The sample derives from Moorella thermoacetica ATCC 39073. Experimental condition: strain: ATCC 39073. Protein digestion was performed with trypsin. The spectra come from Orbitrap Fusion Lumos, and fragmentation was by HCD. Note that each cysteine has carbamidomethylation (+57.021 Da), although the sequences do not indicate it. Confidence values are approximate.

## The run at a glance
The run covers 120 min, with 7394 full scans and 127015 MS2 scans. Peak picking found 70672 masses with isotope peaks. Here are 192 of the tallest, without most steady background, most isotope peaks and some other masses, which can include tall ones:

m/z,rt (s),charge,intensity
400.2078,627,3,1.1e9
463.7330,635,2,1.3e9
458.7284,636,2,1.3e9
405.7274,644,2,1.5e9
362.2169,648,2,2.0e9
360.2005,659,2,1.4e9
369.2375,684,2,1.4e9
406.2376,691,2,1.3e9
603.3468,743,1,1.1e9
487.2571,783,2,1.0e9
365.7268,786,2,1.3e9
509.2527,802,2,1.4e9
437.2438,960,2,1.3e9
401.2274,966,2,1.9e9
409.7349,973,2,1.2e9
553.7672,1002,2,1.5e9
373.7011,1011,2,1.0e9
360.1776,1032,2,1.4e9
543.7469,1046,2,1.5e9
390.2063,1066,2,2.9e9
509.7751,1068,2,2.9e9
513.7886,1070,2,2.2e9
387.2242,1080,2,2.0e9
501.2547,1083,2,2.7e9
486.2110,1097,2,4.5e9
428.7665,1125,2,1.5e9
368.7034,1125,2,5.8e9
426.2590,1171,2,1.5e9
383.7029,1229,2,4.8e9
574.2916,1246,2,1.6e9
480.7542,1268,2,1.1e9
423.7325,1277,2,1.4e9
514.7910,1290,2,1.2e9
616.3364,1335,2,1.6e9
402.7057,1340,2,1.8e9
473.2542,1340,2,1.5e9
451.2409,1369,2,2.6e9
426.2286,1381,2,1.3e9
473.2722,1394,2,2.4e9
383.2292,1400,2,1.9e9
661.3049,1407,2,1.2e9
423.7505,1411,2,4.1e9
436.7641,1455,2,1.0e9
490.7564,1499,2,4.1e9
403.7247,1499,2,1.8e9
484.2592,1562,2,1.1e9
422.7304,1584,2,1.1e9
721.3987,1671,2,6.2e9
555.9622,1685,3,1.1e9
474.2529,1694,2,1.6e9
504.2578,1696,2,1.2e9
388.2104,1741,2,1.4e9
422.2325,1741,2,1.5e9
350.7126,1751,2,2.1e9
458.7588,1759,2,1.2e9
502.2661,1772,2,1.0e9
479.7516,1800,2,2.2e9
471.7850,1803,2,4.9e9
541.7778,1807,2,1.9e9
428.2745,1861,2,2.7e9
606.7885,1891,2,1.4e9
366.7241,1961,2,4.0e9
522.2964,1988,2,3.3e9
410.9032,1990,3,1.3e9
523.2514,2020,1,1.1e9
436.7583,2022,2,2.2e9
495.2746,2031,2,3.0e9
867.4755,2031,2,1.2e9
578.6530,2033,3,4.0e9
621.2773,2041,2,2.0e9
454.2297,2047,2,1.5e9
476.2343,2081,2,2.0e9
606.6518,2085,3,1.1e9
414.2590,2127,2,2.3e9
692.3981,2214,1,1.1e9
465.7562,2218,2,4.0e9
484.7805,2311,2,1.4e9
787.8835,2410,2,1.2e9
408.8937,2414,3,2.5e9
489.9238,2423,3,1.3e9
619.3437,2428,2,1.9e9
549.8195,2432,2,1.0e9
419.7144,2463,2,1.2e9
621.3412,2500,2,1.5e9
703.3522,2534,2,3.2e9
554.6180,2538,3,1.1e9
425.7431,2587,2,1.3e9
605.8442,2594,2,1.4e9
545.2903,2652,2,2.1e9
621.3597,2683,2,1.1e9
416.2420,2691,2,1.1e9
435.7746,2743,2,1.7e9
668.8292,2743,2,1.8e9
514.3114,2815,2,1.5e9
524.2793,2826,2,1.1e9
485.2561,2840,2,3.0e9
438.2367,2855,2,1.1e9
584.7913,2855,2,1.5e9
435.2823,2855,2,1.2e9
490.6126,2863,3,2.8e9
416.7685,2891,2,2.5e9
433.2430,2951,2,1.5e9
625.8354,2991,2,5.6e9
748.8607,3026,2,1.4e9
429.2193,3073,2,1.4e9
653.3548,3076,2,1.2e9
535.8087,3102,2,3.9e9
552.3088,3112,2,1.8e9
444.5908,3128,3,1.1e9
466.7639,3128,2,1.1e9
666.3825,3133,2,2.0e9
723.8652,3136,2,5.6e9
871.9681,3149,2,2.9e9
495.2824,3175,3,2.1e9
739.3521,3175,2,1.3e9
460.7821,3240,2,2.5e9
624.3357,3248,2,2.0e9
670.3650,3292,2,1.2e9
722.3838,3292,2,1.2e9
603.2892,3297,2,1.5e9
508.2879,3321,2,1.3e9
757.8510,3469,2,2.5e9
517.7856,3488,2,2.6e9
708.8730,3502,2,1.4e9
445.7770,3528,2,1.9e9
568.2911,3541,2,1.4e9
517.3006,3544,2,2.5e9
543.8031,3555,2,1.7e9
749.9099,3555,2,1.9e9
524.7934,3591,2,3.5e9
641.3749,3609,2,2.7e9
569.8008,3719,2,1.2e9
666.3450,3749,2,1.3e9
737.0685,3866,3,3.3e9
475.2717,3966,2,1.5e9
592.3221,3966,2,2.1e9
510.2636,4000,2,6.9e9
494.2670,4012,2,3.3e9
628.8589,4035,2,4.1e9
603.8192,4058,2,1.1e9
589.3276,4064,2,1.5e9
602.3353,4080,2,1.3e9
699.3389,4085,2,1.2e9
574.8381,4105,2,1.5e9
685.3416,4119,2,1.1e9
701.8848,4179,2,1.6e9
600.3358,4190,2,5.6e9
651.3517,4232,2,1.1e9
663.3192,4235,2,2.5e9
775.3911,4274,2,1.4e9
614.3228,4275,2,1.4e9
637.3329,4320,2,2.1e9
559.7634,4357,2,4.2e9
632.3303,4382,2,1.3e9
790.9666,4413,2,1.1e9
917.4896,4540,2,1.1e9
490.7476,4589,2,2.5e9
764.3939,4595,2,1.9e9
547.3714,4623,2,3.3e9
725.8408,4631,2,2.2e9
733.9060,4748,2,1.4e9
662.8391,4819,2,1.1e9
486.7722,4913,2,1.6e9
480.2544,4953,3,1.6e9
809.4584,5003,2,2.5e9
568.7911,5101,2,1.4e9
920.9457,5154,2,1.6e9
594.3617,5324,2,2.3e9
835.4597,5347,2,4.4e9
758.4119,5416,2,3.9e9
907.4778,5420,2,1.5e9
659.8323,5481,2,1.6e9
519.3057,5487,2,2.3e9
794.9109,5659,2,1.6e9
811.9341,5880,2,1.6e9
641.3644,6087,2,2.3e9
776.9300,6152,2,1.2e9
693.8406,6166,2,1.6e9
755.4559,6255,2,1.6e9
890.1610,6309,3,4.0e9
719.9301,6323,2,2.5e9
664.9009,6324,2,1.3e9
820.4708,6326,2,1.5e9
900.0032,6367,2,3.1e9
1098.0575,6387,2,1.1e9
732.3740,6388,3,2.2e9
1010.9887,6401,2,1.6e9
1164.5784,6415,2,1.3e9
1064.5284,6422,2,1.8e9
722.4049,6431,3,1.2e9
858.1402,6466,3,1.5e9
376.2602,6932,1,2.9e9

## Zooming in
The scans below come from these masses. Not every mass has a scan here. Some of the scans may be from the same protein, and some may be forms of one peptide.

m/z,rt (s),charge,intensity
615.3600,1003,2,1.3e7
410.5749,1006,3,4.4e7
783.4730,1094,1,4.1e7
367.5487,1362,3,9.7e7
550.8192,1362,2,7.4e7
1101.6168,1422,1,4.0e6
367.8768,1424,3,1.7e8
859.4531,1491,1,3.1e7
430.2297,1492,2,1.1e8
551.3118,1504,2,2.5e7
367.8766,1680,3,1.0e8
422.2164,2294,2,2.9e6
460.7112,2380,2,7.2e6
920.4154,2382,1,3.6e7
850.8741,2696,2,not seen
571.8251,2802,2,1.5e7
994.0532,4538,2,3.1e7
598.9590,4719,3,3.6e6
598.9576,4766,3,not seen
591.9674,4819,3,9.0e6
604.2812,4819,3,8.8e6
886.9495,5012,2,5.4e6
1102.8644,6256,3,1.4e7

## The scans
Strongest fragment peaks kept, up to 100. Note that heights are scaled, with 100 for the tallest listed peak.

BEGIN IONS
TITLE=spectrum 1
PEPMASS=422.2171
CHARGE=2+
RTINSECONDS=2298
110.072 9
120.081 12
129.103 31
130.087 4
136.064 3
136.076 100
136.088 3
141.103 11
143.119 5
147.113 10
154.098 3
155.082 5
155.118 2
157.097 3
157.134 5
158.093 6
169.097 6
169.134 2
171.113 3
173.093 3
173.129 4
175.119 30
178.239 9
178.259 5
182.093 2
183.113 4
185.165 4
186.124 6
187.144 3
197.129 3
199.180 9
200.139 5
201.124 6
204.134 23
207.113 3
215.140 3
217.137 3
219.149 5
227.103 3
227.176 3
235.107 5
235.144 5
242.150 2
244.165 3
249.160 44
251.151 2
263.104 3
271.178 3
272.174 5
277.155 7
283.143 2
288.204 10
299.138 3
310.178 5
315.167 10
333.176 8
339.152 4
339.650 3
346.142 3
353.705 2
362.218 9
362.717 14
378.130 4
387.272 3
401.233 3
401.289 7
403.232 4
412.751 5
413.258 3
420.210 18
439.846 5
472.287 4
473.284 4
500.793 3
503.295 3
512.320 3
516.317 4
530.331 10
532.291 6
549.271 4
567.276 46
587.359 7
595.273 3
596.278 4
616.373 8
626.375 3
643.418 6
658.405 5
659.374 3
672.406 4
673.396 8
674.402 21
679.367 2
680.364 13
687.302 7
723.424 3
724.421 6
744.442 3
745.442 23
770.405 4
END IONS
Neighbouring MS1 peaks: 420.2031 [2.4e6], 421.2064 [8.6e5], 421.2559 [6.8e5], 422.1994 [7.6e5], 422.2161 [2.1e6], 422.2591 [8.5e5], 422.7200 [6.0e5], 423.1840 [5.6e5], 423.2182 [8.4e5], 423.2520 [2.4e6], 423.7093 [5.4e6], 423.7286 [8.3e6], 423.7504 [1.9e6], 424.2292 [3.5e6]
Call: YLFSEGK 0.99
Interpreted peaks: 120.081 (imm(F)), 129.103 (y1-H2O), 130.087 (y1-NH3), 136.076 (imm(Y)), 147.113 (y1), 186.124 (y2-H2O), 204.134 (y2), 249.160 (a2), 277.155 (b2), 315.167 (y3-H2O), 333.176 (y3), 420.210 (y4), 549.271 (y5-H2O), 567.276 (y5), 680.364 (y6)

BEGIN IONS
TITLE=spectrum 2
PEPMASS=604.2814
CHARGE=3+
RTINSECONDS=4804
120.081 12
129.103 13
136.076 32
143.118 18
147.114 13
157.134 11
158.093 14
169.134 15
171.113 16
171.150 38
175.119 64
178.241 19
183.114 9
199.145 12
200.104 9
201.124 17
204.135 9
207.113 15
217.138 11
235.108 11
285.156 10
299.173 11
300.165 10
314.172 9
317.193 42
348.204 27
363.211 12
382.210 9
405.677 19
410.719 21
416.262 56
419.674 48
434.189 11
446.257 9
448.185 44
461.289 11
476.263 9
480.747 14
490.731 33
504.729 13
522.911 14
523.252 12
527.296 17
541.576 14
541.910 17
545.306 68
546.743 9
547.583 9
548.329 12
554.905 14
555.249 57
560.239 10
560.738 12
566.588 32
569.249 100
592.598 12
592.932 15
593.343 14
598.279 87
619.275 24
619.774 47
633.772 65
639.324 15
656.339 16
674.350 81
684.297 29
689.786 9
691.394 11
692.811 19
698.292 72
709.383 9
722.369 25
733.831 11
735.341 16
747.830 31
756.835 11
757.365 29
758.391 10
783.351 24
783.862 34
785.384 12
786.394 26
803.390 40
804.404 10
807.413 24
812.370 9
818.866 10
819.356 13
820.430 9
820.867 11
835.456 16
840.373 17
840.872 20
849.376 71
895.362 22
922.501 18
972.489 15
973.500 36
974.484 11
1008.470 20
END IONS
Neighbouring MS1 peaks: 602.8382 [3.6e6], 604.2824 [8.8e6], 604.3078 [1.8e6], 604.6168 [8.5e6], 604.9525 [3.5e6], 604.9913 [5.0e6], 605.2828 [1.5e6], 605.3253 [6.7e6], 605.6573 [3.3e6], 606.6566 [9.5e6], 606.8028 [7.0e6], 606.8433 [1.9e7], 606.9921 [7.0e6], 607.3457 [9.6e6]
Call: LGQQFPEGLEEEVAAR + a calcium ion in place of two protons (+37.947 Da) (site open) 0.90
Interpreted peaks: 120.081 (imm(F)), 143.118 (a2), 158.093 (y1-NH3), 171.113 (b2), 175.119 (y1), 299.173 (b3), 300.165 (y3-NH3), 317.193 (y3), 416.262 (y4), 527.296 (y5-H2O), 545.306 (y5), 547.583 (y14+++), 566.588 (y15+++), 598.279 (precursor-H2O+++), 619.275 (y11++), 656.339 (y6-H2O), 674.350 (y6), 684.297 (y12-NH3++), 692.811 (y12++), 747.830 (y13-H2O++), 756.835 (y13++), 785.384 (y7-H2O), 803.390 (y7), 820.867 (y14++), 840.373 (y15-H2O++), 840.872 (y15-NH3++), 849.376 (y15++), 895.362 (b8), 973.500 (y9)

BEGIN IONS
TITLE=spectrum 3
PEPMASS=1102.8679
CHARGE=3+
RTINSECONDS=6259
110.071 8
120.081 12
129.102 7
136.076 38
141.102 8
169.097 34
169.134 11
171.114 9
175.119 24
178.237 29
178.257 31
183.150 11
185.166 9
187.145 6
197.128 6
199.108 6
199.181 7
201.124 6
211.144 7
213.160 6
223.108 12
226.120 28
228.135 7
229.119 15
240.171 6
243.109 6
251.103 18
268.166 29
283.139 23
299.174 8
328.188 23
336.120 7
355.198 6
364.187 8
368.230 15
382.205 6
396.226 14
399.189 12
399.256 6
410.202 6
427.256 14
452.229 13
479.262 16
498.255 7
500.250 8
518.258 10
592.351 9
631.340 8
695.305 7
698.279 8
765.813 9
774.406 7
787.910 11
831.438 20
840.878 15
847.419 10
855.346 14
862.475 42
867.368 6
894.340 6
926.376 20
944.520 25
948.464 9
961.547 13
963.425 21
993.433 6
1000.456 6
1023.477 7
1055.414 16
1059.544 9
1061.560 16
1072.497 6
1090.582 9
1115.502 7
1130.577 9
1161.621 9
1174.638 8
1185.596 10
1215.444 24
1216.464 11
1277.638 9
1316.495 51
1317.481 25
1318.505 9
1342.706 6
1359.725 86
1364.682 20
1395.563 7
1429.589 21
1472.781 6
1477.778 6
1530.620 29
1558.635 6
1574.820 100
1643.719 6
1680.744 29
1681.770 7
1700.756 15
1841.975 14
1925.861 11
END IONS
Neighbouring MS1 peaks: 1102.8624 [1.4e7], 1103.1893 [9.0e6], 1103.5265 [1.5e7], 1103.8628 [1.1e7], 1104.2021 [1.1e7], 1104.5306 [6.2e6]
Call: GANLAEMTNIGLPVPQGITITCEACNEYNR 0.90
Interpreted peaks: 136.076 (imm(Y)), 175.119 (y1), 243.109 (b3), 268.166 (int. GLP), 283.139 (int. PQG), 382.205 (int. VPQG), 396.226 (int. PQGI), 410.202 (b5-NH3), 452.229 (y3), 479.262 (int. PVPQG), 695.305 (y5), 765.813 (y12++), 855.346 (y6), 926.376 (y7), 963.425 (y16++), 1055.414 (y8), 1072.497 (b11), 1185.596 (b12), 1215.444 (y9), 1316.495 (y10), 1364.682 (b14-NH3), 1429.589 (y11), 1530.620 (y12), 1643.719 (y13), 1700.756 (y14), 1925.861 (y16)
Likely interfering peptide: VEVVVPDEYMGDVIGDLNSR (2+), giving 229.119 (b2), 328.188 (b3), 427.256 (b4), 774.406 (y7), 1680.744 (y15)

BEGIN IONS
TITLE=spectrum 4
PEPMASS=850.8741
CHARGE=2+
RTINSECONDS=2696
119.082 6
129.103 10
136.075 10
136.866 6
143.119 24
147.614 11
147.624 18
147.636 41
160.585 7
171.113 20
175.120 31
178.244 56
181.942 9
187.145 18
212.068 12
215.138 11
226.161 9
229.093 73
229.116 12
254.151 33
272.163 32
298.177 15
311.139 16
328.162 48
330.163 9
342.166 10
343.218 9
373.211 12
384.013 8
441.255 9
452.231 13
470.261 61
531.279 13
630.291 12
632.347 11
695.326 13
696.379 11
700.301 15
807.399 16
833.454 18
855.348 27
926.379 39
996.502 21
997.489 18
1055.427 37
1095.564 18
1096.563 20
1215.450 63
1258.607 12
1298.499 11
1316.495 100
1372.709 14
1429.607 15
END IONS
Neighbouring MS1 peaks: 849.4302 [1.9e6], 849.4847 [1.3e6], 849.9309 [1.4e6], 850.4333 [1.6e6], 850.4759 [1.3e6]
Compared with scan 3, the neutral mass is about 1605.85 Da lighter. Recurring here: scan 3's y1, y3, y6, y7, y8, y9, y10 and y11.
Call: GITITCEACNEYNR 0.99
Interpreted peaks: 136.075 (imm(Y)), 143.119 (a2), 171.113 (b2), 175.120 (y1), 254.151 (b3-H2O), 272.163 (b3), 452.231 (y3), 855.348 (y6), 926.379 (y7), 1055.427 (y8), 1215.450 (y9), 1298.499 (y10-H2O), 1316.495 (y10), 1429.607 (y11)

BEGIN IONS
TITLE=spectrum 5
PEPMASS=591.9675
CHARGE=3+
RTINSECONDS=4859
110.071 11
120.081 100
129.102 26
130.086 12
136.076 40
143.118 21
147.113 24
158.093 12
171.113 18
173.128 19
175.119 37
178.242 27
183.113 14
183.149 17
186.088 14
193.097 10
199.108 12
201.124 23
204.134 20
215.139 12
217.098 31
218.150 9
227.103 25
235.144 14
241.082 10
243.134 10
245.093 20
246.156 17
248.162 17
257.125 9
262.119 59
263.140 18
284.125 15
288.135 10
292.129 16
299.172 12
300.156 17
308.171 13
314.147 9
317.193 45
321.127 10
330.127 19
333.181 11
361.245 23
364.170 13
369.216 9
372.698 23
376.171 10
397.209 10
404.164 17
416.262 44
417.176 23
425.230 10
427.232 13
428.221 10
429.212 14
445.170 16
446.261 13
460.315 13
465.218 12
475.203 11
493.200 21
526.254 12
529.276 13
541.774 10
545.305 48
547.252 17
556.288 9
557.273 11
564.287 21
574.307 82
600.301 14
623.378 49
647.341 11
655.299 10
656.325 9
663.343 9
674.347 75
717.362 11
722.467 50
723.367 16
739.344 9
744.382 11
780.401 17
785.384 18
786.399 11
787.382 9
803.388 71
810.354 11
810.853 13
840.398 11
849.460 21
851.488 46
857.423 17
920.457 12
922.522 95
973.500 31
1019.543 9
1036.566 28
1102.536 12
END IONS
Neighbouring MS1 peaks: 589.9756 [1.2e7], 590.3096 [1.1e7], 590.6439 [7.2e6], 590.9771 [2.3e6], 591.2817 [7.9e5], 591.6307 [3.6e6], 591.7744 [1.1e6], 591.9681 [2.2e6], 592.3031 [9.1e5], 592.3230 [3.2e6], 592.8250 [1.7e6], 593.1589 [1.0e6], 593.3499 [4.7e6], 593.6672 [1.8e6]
Call: LGQQFPEGLEEEVAAR via the M+1 peak 0.99
Interpreted peaks: 120.081 (imm(F)), 143.118 (a2), 158.093 (y1-NH3), 171.113 (b2), 175.119 (y1), 246.156 (y2), 284.125 (int. PEG), 299.172 (b3), 300.156 (int. EGL), 314.147 (int. GQQ), 317.193 (y3), 397.209 (int. PEGL), 416.262 (y4), 427.232 (b4), 526.254 (int. PEGLE), 545.305 (y5), 556.288 (b5-H2O), 557.273 (b5-NH3), 574.307 (b5), 600.301 (y11++), 655.299 (int. PEGLEE), 674.347 (y6), 785.384 (y7-H2O), 803.388 (y7), 840.398 (b8-NH3), 857.423 (b8), 973.500 (y9), 1102.536 (y10)

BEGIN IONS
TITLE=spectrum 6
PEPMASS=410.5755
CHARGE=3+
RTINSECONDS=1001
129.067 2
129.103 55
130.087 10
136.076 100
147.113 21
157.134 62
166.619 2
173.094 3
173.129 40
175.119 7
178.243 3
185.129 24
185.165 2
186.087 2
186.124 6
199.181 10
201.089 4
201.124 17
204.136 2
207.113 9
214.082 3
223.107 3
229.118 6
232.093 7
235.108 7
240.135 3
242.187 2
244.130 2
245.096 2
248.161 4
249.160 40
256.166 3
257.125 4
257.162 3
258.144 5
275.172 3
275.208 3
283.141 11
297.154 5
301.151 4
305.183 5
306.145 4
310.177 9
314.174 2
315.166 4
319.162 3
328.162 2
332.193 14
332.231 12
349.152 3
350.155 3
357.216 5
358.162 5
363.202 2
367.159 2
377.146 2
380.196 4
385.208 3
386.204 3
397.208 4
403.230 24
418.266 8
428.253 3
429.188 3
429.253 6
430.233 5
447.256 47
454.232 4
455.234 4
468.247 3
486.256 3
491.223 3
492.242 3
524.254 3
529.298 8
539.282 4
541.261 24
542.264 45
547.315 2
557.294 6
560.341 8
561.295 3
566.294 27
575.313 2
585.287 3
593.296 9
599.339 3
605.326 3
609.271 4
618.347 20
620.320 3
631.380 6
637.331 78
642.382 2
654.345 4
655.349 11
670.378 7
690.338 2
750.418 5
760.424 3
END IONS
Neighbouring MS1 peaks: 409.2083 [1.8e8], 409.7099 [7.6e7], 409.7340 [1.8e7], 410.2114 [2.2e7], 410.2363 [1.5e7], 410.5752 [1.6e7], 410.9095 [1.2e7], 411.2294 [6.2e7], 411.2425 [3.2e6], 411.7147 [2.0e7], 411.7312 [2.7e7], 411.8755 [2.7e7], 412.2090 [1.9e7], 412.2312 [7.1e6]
Call: LKDLEAIN(deam)GKK 0.90
Interpreted peaks: 129.103 (y1-H2O), 130.087 (y1-NH3), 147.113 (y1), 166.619 (y3++), 242.187 (b2), 275.208 (y2), 332.231 (y3), 357.216 (b3), 428.253 (y8-H2O++), 430.233 (y4-NH3), 447.256 (y4), 486.256 (y9-NH3++), 560.341 (y5), 599.339 (b5), 631.380 (y6), 642.382 (a6), 670.378 (b6), 760.424 (y7)

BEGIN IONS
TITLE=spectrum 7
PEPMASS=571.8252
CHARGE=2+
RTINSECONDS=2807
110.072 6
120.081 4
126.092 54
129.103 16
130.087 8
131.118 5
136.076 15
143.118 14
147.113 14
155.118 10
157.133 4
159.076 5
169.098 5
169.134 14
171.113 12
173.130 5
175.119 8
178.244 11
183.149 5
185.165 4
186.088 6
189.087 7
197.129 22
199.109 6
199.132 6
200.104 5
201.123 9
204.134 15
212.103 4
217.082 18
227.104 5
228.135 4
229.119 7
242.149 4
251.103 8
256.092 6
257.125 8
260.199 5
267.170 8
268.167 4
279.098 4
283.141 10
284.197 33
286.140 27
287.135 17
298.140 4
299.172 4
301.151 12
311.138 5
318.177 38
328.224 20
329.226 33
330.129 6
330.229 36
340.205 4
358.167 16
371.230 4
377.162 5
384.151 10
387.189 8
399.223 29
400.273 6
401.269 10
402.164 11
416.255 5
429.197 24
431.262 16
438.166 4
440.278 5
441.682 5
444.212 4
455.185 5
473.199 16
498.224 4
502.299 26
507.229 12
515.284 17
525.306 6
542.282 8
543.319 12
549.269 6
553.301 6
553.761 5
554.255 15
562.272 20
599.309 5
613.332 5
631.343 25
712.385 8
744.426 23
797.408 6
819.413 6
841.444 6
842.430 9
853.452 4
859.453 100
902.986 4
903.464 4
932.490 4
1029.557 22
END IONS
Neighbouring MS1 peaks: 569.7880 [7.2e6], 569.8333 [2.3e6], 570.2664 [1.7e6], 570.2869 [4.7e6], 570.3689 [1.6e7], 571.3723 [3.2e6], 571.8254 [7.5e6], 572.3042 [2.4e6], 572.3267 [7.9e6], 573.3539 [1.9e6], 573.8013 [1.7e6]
Call: LK(ac)DLEAINGK 0.90
Interpreted peaks: 126.092 (imm(K(ac)-NH3)), 129.103 (y1-H2O), 130.087 (y1-NH3), 143.118 (imm(K(ac))), 147.113 (y1), 204.134 (y2), 267.170 (b2-NH3), 284.197 (b2), 299.172 (int. AIN), 301.151 (y3-NH3), 318.177 (y3), 371.230 (a3), 399.223 (b3), 429.197 (int. DLEA), 431.262 (y4), 502.299 (y5), 515.284 (y9++), 613.332 (y6-H2O), 631.343 (y6), 712.385 (b6), 744.426 (y7), 841.444 (y8-H2O), 842.430 (y8-NH3), 859.453 (y8), 1029.557 (y9)

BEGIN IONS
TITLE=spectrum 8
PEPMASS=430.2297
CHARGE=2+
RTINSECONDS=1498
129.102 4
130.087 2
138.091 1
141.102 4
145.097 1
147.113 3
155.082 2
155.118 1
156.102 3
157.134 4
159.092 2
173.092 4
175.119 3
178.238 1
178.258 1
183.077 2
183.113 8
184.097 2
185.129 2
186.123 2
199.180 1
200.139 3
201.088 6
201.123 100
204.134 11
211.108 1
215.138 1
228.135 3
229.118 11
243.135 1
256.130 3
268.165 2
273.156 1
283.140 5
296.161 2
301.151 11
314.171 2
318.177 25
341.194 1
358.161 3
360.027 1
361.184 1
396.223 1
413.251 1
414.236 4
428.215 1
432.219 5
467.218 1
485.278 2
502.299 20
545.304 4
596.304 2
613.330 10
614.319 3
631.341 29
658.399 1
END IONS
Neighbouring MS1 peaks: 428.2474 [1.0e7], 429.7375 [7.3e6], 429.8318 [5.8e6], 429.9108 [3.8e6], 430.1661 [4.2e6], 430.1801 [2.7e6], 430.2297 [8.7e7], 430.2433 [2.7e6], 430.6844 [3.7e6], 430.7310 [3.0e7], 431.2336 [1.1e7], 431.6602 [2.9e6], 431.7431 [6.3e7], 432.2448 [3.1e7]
Against scan 7, this peptide measures about 283.19 Da lighter. Recurring here: that scan's y1, y2, y3, y5 and y6.
Call: DLEAINGK 0.99
Interpreted peaks: 129.102 (y1-H2O), 130.087 (y1-NH3), 147.113 (y1), 157.134 (int. AI-CO), 185.129 (int. AI), 186.123 (y2-H2O), 200.139 (int. IN-CO), 201.123 (a2), 204.134 (y2), 211.108 (b2-H2O), 215.138 (int. LE-CO), 228.135 (int. IN), 229.118 (b2), 243.135 (int. LE), 301.151 (y3-NH3), 318.177 (y3), 358.161 (b3), 413.251 (y4-H2O), 414.236 (y4-NH3), 428.215 (int. EAIN), 502.299 (y5), 613.330 (y6-H2O), 614.319 (y6-NH3), 631.341 (y6)
Likely interfering peptide: EALLAADR (2+), giving 175.119 (y1), 201.088 (b2), 314.171 (b3), 361.184 (y3), 432.219 (y4), 545.304 (y5)

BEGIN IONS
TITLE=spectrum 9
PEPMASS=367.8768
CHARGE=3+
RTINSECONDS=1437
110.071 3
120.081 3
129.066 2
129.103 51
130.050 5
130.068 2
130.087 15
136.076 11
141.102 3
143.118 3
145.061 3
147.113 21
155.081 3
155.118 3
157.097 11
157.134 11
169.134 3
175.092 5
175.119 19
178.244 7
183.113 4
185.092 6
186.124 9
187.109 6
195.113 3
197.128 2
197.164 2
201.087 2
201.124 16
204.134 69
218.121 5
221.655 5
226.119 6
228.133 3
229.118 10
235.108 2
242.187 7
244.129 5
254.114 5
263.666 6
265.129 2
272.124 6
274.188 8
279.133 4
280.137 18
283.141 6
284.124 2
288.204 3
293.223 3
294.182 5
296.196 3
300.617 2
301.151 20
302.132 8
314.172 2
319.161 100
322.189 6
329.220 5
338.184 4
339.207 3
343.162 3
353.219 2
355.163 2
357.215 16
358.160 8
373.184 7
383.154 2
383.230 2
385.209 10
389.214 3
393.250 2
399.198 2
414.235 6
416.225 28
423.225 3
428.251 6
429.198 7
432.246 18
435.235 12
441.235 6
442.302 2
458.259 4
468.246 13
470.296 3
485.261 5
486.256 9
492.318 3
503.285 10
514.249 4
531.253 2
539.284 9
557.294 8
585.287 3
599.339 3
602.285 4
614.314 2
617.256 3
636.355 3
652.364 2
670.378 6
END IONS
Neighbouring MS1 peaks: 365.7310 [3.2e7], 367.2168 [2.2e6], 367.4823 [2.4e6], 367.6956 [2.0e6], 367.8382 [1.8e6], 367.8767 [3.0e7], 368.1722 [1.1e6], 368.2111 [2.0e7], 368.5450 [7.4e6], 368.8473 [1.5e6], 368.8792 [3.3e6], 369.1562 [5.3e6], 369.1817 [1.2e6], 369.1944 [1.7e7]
Against scan 6, the neutral mass is about 128.10 Da lighter. Shared peaks include that scan's b2, b3, b5, b6 and y1. Moved by the same mass: that scan's y3 to 204.134 (y2 here), y4 to 319.161 (y3 here), y5 to 432.246 (y4 here), y6 to 503.285 (y5 here).
Call: LKDLEAIN(deam)GK 0.99
Interpreted peaks: 129.103 (y1-H2O), 130.087 (y1-NH3), 147.113 (y1), 186.124 (y2-H2O), 187.109 (y2-NH3), 204.134 (y2), 242.187 (b2), 301.151 (y3-H2O), 302.132 (y3-NH3), 314.172 (int. LEA), 319.161 (y3), 329.220 (a3), 339.207 (b3-H2O), 357.215 (b3), 358.160 (int. DLE), 383.230 (b7-H2O++), 414.235 (y4-H2O), 429.198 (int. DLEA), 432.246 (y4), 441.235 (b8-NH3++), 442.302 (a4), 470.296 (b4), 486.256 (y5-NH3), 503.285 (y5), 599.339 (b5), 614.314 (y6-H2O), 652.364 (b6-H2O), 670.378 (b6)

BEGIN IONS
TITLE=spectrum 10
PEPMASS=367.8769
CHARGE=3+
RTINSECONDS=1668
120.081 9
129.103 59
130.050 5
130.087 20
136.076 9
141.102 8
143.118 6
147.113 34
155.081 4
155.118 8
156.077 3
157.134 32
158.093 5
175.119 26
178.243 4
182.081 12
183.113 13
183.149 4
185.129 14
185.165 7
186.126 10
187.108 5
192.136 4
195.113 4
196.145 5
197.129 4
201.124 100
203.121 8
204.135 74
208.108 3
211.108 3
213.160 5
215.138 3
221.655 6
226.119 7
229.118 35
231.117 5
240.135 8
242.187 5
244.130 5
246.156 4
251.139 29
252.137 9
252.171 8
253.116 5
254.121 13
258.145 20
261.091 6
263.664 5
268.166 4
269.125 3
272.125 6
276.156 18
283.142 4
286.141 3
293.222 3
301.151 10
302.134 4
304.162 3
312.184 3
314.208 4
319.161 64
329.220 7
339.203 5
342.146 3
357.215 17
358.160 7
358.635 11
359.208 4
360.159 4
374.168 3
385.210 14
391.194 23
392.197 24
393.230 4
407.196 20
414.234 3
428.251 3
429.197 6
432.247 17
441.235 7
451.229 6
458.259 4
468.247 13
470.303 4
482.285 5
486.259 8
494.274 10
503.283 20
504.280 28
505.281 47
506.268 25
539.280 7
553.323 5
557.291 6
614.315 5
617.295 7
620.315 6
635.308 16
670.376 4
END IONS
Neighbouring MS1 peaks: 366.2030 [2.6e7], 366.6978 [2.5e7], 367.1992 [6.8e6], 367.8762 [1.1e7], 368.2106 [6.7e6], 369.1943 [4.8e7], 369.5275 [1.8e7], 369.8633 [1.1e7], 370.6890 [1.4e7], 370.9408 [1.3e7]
The same precursor as scan 9, but 4 min later. The peaks in common include scan 9's b3, b4, b6, y1, y2, y3, y4 and y5.
Call: LKDLEAIN(deam)GK 0.99
Interpreted peaks: 129.103 (y1-H2O), 130.087 (y1-NH3), 147.113 (y1), 186.126 (y2-H2O), 187.108 (y2-NH3), 204.135 (y2), 242.187 (b2), 286.141 (int. IN(deam)G), 301.151 (y3-H2O), 302.134 (y3-NH3), 319.161 (y3), 329.220 (a3), 339.203 (b3-H2O), 357.215 (b3), 358.160 (int. DLE), 414.234 (y4-H2O), 429.197 (int. DLEA), 432.247 (y4), 441.235 (b8-NH3++), 470.303 (b4), 486.259 (y5-NH3), 503.283 (y5), 614.315 (y6-H2O), 670.376 (b6)

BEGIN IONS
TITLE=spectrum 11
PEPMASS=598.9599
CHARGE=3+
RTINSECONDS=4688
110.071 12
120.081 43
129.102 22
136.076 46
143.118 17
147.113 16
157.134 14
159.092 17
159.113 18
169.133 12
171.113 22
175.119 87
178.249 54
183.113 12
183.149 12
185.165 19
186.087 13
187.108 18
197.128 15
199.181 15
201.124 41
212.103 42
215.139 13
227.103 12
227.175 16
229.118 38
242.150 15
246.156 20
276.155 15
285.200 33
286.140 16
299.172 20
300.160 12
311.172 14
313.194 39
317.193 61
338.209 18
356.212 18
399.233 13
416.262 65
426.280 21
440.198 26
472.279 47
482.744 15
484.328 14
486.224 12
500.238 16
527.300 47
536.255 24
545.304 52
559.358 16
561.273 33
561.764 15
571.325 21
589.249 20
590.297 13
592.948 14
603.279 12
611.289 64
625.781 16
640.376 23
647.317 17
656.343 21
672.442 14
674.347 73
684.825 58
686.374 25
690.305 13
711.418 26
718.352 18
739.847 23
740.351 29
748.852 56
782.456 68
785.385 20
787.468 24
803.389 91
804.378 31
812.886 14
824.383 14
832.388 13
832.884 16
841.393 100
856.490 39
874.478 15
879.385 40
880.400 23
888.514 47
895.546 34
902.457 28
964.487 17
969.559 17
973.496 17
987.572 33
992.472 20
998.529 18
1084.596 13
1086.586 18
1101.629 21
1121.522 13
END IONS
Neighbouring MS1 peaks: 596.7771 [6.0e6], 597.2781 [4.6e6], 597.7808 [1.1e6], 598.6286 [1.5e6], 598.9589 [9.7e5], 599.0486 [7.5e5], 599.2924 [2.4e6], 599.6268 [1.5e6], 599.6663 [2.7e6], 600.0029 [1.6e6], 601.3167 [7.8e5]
Relative to scan 2, this peptide measures about 15.96 Da lighter. Shared peaks include scan 2's b3, y1, y3, y4, y5, y6, y7 and y9. Moved by the same mass, divided by the ion's charge: that scan's y11++ to 611.289, y12++ to 684.825, y13++ to 748.852, y14++ to 812.886, y15++ to 841.393.
Call: LGQQFPEGLEEEVAAR plus a sodium ion in place of a proton (+21.982 Da), site not determined 0.90
Interpreted peaks: 120.081 (imm(F)), 143.118 (a2), 171.113 (b2), 175.119 (y1), 186.087 (int. GQ), 201.124 (int. EV-CO), 229.118 (int. EV), 242.150 (int. VAA), 246.156 (y2), 299.172 (b3), 317.193 (y3), 399.233 (y4-NH3), 416.262 (y4), 545.304 (y5), 611.289 (y11++), 674.347 (y6), 684.825 (y12++), 739.847 (y13-H2O++), 740.351 (y13-H2O++ isotope), 748.852 (y13++), 785.385 (y7-H2O), 803.389 (y7), 812.886 (y14++), 832.388 (y15-H2O++), 832.884 (y15-NH3++), 841.393 (y15++), 964.487 (a9), 973.496 (y9), 992.472 (b9), 1121.522 (b10)

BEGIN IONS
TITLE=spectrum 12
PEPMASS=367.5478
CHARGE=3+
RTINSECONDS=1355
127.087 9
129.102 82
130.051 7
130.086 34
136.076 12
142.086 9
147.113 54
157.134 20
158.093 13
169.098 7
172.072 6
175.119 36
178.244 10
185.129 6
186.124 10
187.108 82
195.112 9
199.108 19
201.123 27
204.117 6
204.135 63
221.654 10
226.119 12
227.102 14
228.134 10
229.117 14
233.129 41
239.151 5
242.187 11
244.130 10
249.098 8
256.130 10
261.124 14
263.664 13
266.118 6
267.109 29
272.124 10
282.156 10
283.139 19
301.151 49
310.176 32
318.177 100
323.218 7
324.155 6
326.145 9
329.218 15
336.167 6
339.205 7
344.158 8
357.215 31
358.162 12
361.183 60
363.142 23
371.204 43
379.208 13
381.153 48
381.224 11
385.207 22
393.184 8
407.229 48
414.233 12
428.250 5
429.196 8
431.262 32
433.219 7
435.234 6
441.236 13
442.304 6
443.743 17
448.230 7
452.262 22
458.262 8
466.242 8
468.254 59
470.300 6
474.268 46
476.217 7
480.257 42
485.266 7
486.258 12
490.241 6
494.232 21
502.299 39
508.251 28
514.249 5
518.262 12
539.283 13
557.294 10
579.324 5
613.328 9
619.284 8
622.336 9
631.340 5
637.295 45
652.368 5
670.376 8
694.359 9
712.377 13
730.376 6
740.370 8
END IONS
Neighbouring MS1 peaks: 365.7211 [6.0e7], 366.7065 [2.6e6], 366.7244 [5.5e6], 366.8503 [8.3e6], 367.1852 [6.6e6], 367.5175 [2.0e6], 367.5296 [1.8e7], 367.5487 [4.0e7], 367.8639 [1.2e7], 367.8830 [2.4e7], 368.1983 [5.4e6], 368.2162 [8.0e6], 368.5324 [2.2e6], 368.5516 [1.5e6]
Relative to scan 9, the neutral mass is about 0.99 Da lighter. The peaks in common include scan 9's b2, b3, b4, b6, y1 and y2. Shifted by that mass: that scan's y3 to 318.177, y4 to 431.262, y5 to 502.299.
Call: LKDLEAINGK 0.99
Interpreted peaks: 129.102 (y1-H2O), 130.086 (y1-NH3), 147.113 (y1), 186.124 (y2-H2O), 187.108 (y2-NH3), 204.135 (y2), 242.187 (b2), 301.151 (y3-NH3), 318.177 (y3), 329.218 (a3), 339.205 (b3-H2O), 357.215 (b3), 358.162 (int. DLE), 414.233 (y4-NH3), 429.196 (int. DLEA), 431.262 (y4), 442.304 (a4), 470.300 (b4), 486.258 (int. KDLE), 502.299 (y5), 613.328 (y6-H2O), 631.340 (y6), 652.368 (b6-H2O), 670.376 (b6)

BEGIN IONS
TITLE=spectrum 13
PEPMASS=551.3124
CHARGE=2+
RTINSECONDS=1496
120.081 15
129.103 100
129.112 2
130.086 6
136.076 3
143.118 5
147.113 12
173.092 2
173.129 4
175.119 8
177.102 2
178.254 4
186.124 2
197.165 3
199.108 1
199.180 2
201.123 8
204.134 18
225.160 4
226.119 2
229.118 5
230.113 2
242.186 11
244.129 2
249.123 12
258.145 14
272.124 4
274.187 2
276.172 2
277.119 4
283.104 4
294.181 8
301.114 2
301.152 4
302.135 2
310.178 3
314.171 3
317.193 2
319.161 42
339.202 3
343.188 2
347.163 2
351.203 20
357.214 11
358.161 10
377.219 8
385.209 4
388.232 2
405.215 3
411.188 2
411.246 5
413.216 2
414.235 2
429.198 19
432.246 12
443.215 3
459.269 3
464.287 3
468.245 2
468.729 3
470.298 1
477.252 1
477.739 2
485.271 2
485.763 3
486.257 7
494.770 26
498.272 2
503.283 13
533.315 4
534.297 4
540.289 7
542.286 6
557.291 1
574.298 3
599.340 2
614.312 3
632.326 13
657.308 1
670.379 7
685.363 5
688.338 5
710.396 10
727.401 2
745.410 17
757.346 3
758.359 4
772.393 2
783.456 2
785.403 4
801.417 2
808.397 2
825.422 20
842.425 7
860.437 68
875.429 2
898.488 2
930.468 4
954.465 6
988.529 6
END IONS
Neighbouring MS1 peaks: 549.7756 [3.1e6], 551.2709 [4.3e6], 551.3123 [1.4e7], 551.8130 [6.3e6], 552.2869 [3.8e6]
The same neutral mass as scan 10, at another charge, but 3 min earlier. The peaks in common include scan 10's b3, b4, b6, y1, y2, y3, y4 and y5.
Call: LKDLEAIN(deam)GK 0.99
Interpreted peaks: 129.103 (y1-H2O), 130.086 (y1-NH3), 147.113 (y1), 186.124 (y2-H2O), 201.123 (int. DL-CO), 204.134 (y2), 225.160 (b2-NH3), 229.118 (int. DL), 242.186 (b2), 244.129 (int. KD), 301.152 (y3-H2O), 302.135 (y3-NH3), 314.171 (int. LEA), 319.161 (y3), 339.202 (b3-H2O), 357.214 (b3), 358.161 (int. DLE), 414.235 (y4-H2O), 429.198 (int. DLEA), 432.246 (y4), 470.298 (b4), 485.763 (y9-H2O++), 486.257 (y5-NH3), 494.770 (y9++), 503.283 (y5), 599.340 (b5), 614.312 (y6-H2O), 632.326 (y6), 670.379 (b6), 727.401 (y7-H2O), 745.410 (y7), 783.456 (b7), 842.425 (y8-H2O), 860.437 (y8), 898.488 (b8), 988.529 (y9)

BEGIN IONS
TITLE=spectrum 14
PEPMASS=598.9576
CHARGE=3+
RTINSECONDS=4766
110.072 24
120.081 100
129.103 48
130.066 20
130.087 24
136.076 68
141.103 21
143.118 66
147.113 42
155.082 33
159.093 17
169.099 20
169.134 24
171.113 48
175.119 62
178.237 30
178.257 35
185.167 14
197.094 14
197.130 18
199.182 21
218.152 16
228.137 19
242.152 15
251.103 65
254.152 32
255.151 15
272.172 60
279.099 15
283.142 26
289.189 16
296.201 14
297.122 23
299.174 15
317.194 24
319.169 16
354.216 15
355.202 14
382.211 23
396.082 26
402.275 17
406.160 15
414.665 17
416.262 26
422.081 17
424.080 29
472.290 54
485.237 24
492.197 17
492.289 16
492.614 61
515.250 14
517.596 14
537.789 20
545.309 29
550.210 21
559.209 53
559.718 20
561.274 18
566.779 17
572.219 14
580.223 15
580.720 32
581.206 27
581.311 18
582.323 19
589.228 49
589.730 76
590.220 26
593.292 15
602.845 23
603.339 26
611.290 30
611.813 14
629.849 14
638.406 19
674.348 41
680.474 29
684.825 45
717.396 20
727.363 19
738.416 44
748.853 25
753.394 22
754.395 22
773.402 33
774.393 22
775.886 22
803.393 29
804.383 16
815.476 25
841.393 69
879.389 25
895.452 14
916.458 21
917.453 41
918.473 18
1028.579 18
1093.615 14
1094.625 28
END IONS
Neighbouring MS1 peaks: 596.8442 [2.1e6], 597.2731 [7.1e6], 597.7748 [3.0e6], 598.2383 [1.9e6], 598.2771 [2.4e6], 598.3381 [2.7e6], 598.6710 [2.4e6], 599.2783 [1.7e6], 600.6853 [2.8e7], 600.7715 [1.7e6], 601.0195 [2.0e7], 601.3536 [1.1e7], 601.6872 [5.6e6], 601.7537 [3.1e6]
Same precursor as scan 11. The peaks in common include that scan's y4, y5, y6, y7, y11++, y12++, y13++ and y15++.
Call: LGQQFPEGLEEEVAAR and a sodium ion in place of a proton (+21.982 Da), position not fixed by the fragments 0.90
Interpreted peaks: 120.081 (imm(F)), 143.118 (a2), 171.113 (b2), 175.119 (y1), 242.152 (int. VAA), 299.174 (b3), 317.194 (y3), 416.262 (y4), 545.309 (y5), 611.290 (y11++), 674.348 (y6), 684.825 (y12++), 748.853 (y13++), 803.393 (y7), 841.393 (y15++)

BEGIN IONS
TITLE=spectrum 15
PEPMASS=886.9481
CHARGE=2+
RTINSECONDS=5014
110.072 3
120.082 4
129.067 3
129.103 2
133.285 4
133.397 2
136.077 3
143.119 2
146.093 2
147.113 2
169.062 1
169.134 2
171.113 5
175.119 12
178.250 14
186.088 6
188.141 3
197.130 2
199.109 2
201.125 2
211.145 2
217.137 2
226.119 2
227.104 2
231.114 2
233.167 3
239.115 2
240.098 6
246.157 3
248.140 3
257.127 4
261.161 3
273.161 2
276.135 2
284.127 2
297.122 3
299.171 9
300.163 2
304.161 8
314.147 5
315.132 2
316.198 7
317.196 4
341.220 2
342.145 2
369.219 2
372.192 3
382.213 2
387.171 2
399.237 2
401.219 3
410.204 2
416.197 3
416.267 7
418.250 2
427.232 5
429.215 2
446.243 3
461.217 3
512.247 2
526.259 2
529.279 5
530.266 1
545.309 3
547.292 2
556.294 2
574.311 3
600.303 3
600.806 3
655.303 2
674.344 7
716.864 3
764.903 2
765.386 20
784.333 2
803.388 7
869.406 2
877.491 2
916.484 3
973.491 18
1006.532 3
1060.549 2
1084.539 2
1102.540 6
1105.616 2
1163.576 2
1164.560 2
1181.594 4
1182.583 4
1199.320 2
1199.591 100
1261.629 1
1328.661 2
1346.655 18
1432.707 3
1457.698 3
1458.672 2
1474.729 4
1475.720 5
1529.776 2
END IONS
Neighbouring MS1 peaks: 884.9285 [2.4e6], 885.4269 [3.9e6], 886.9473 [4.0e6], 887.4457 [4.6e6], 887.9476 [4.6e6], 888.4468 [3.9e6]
Compared with scan 14, the neutral mass is about 21.97 Da lighter. Shared peaks include that scan's b2, b3, y1, y3, y4, y5, y6 and y7. Moved by the same mass, divided by the ion's charge: that scan's y11++ to 600.303.
Call: LGQQFPEGLEEEVAAR 0.99
Interpreted peaks: 120.082 (imm(F)), 143.119 (a2), 171.113 (b2), 175.119 (y1), 186.088 (int. GQ), 199.109 (int. PE-CO), 227.104 (int. PE), 246.157 (y2), 248.140 (int. QF-CO), 257.127 (int. QQ), 276.135 (int. QF), 284.127 (int. PEG), 299.171 (b3), 300.163 (y3-NH3), 314.147 (int. GQQ), 317.196 (y3), 399.237 (y4-NH3), 410.204 (b4-NH3), 416.267 (y4), 427.232 (b4), 461.217 (int. GQQF), 545.309 (y5), 556.294 (b5-H2O), 600.303 (y11++), 600.806 (y11++ isotope), 674.344 (y6), 803.388 (y7), 916.484 (y8), 973.491 (y9), 1084.539 (y10-H2O), 1102.540 (y10), 1181.594 (y11-H2O), 1182.583 (y11-NH3), 1199.591 (y11), 1328.661 (y12-H2O), 1346.655 (y12), 1457.698 (y13-NH3), 1474.729 (y13)

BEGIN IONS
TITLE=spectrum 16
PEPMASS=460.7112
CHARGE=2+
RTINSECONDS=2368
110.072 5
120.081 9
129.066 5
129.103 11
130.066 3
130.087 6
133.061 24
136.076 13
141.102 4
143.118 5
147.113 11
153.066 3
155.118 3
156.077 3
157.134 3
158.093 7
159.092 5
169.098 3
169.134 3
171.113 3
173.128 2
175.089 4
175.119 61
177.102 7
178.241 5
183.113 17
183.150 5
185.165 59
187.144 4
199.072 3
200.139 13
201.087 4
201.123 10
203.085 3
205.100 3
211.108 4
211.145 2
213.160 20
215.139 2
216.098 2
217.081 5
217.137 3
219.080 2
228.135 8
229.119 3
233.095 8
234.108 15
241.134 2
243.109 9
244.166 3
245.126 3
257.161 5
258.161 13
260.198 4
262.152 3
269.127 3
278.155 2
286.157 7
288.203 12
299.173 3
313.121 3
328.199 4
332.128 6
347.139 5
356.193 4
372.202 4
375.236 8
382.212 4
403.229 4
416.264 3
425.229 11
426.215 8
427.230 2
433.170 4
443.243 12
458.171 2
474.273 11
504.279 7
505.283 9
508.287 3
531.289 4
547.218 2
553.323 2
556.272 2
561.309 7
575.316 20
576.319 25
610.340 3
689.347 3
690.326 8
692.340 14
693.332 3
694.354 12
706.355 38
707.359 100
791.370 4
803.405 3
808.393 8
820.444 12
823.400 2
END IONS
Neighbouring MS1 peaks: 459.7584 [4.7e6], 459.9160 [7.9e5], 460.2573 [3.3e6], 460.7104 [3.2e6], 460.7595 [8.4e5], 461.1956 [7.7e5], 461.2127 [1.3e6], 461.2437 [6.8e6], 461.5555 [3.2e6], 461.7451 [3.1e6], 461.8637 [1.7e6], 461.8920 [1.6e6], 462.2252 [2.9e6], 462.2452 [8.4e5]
Call: GANLAEMTN 0.90
Interpreted peaks: 129.066 (b2), 133.061 (y1), 216.098 (y2-H2O), 217.081 (y2-NH3), 234.108 (y2), 243.109 (b3), 328.199 (a4), 347.139 (y3-H2O), 356.193 (b4), 427.230 (b5), 547.218 (y5-H2O), 556.272 (b6)

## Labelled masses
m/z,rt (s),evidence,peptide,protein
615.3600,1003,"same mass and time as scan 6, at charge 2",LKDLEAIN(deam)GKK,"Pyruvate, phosphate dikinase (Q2RKV2)"
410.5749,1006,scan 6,LKDLEAIN(deam)GKK,"Pyruvate, phosphate dikinase (Q2RKV2)"
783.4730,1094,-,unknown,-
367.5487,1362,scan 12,LKDLEAINGK,"Pyruvate, phosphate dikinase (Q2RKV2)"
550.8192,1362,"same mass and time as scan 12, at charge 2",LKDLEAINGK,"Pyruvate, phosphate dikinase (Q2RKV2)"
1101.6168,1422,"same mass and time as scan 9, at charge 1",LKDLEAIN(deam)GK,"Pyruvate, phosphate dikinase (Q2RKV2)"
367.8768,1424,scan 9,LKDLEAIN(deam)GK,"Pyruvate, phosphate dikinase (Q2RKV2)"
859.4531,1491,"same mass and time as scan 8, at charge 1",DLEAINGK,"Pyruvate, phosphate dikinase (Q2RKV2)"
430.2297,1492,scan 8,DLEAINGK,"Pyruvate, phosphate dikinase (Q2RKV2)"
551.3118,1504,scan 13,LKDLEAIN(deam)GK,"Pyruvate, phosphate dikinase (Q2RKV2)"
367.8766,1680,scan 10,LKDLEAIN(deam)GK,"Pyruvate, phosphate dikinase (Q2RKV2)"
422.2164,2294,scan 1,YLFSEGK,"Pyruvate, phosphate dikinase (Q2RKV2)"
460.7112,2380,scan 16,GANLAEMTN,"Pyruvate, phosphate dikinase (Q2RKV2)"
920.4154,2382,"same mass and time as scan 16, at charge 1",GANLAEMTN,"Pyruvate, phosphate dikinase (Q2RKV2)"
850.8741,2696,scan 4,GITITCEACNEYNR,"Pyruvate, phosphate dikinase (Q2RKV2)"
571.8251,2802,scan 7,LK(ac)DLEAINGK,"Pyruvate, phosphate dikinase (Q2RKV2)"
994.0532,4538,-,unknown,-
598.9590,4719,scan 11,LGQQFPEGLEEEVAAR with a sodium ion in place of a proton (+21.982 Da) (unlocalised),"Pyruvate, phosphate dikinase (Q2RKV2)"
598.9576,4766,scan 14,"LGQQFPEGLEEEVAAR and a sodium ion in place of a proton (+21.982 Da), position not fixed by the fragments","Pyruvate, phosphate dikinase (Q2RKV2)"
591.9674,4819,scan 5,LGQQFPEGLEEEVAAR via the M+1 peak,"Pyruvate, phosphate dikinase (Q2RKV2)"
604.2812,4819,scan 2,"LGQQFPEGLEEEVAAR and a calcium ion in place of two protons (+37.947 Da), position not fixed by the fragments","Pyruvate, phosphate dikinase (Q2RKV2)"
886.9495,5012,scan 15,LGQQFPEGLEEEVAAR,"Pyruvate, phosphate dikinase (Q2RKV2)"
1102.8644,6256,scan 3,GANLAEMTNIGLPVPQGITITCEACNEYNR,"Pyruvate, phosphate dikinase (Q2RKV2)"

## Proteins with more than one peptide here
- Scans 1, 2, 3, 4, 5, 6, 7, 8, 9, 10, 11, 12, 13, 14, 15 and 16: 8 peptides of Pyruvate, phosphate dikinase (Moth_0607, Q2RKV2). These scans cover residues 8-14 and 25-81 of its 884 residues.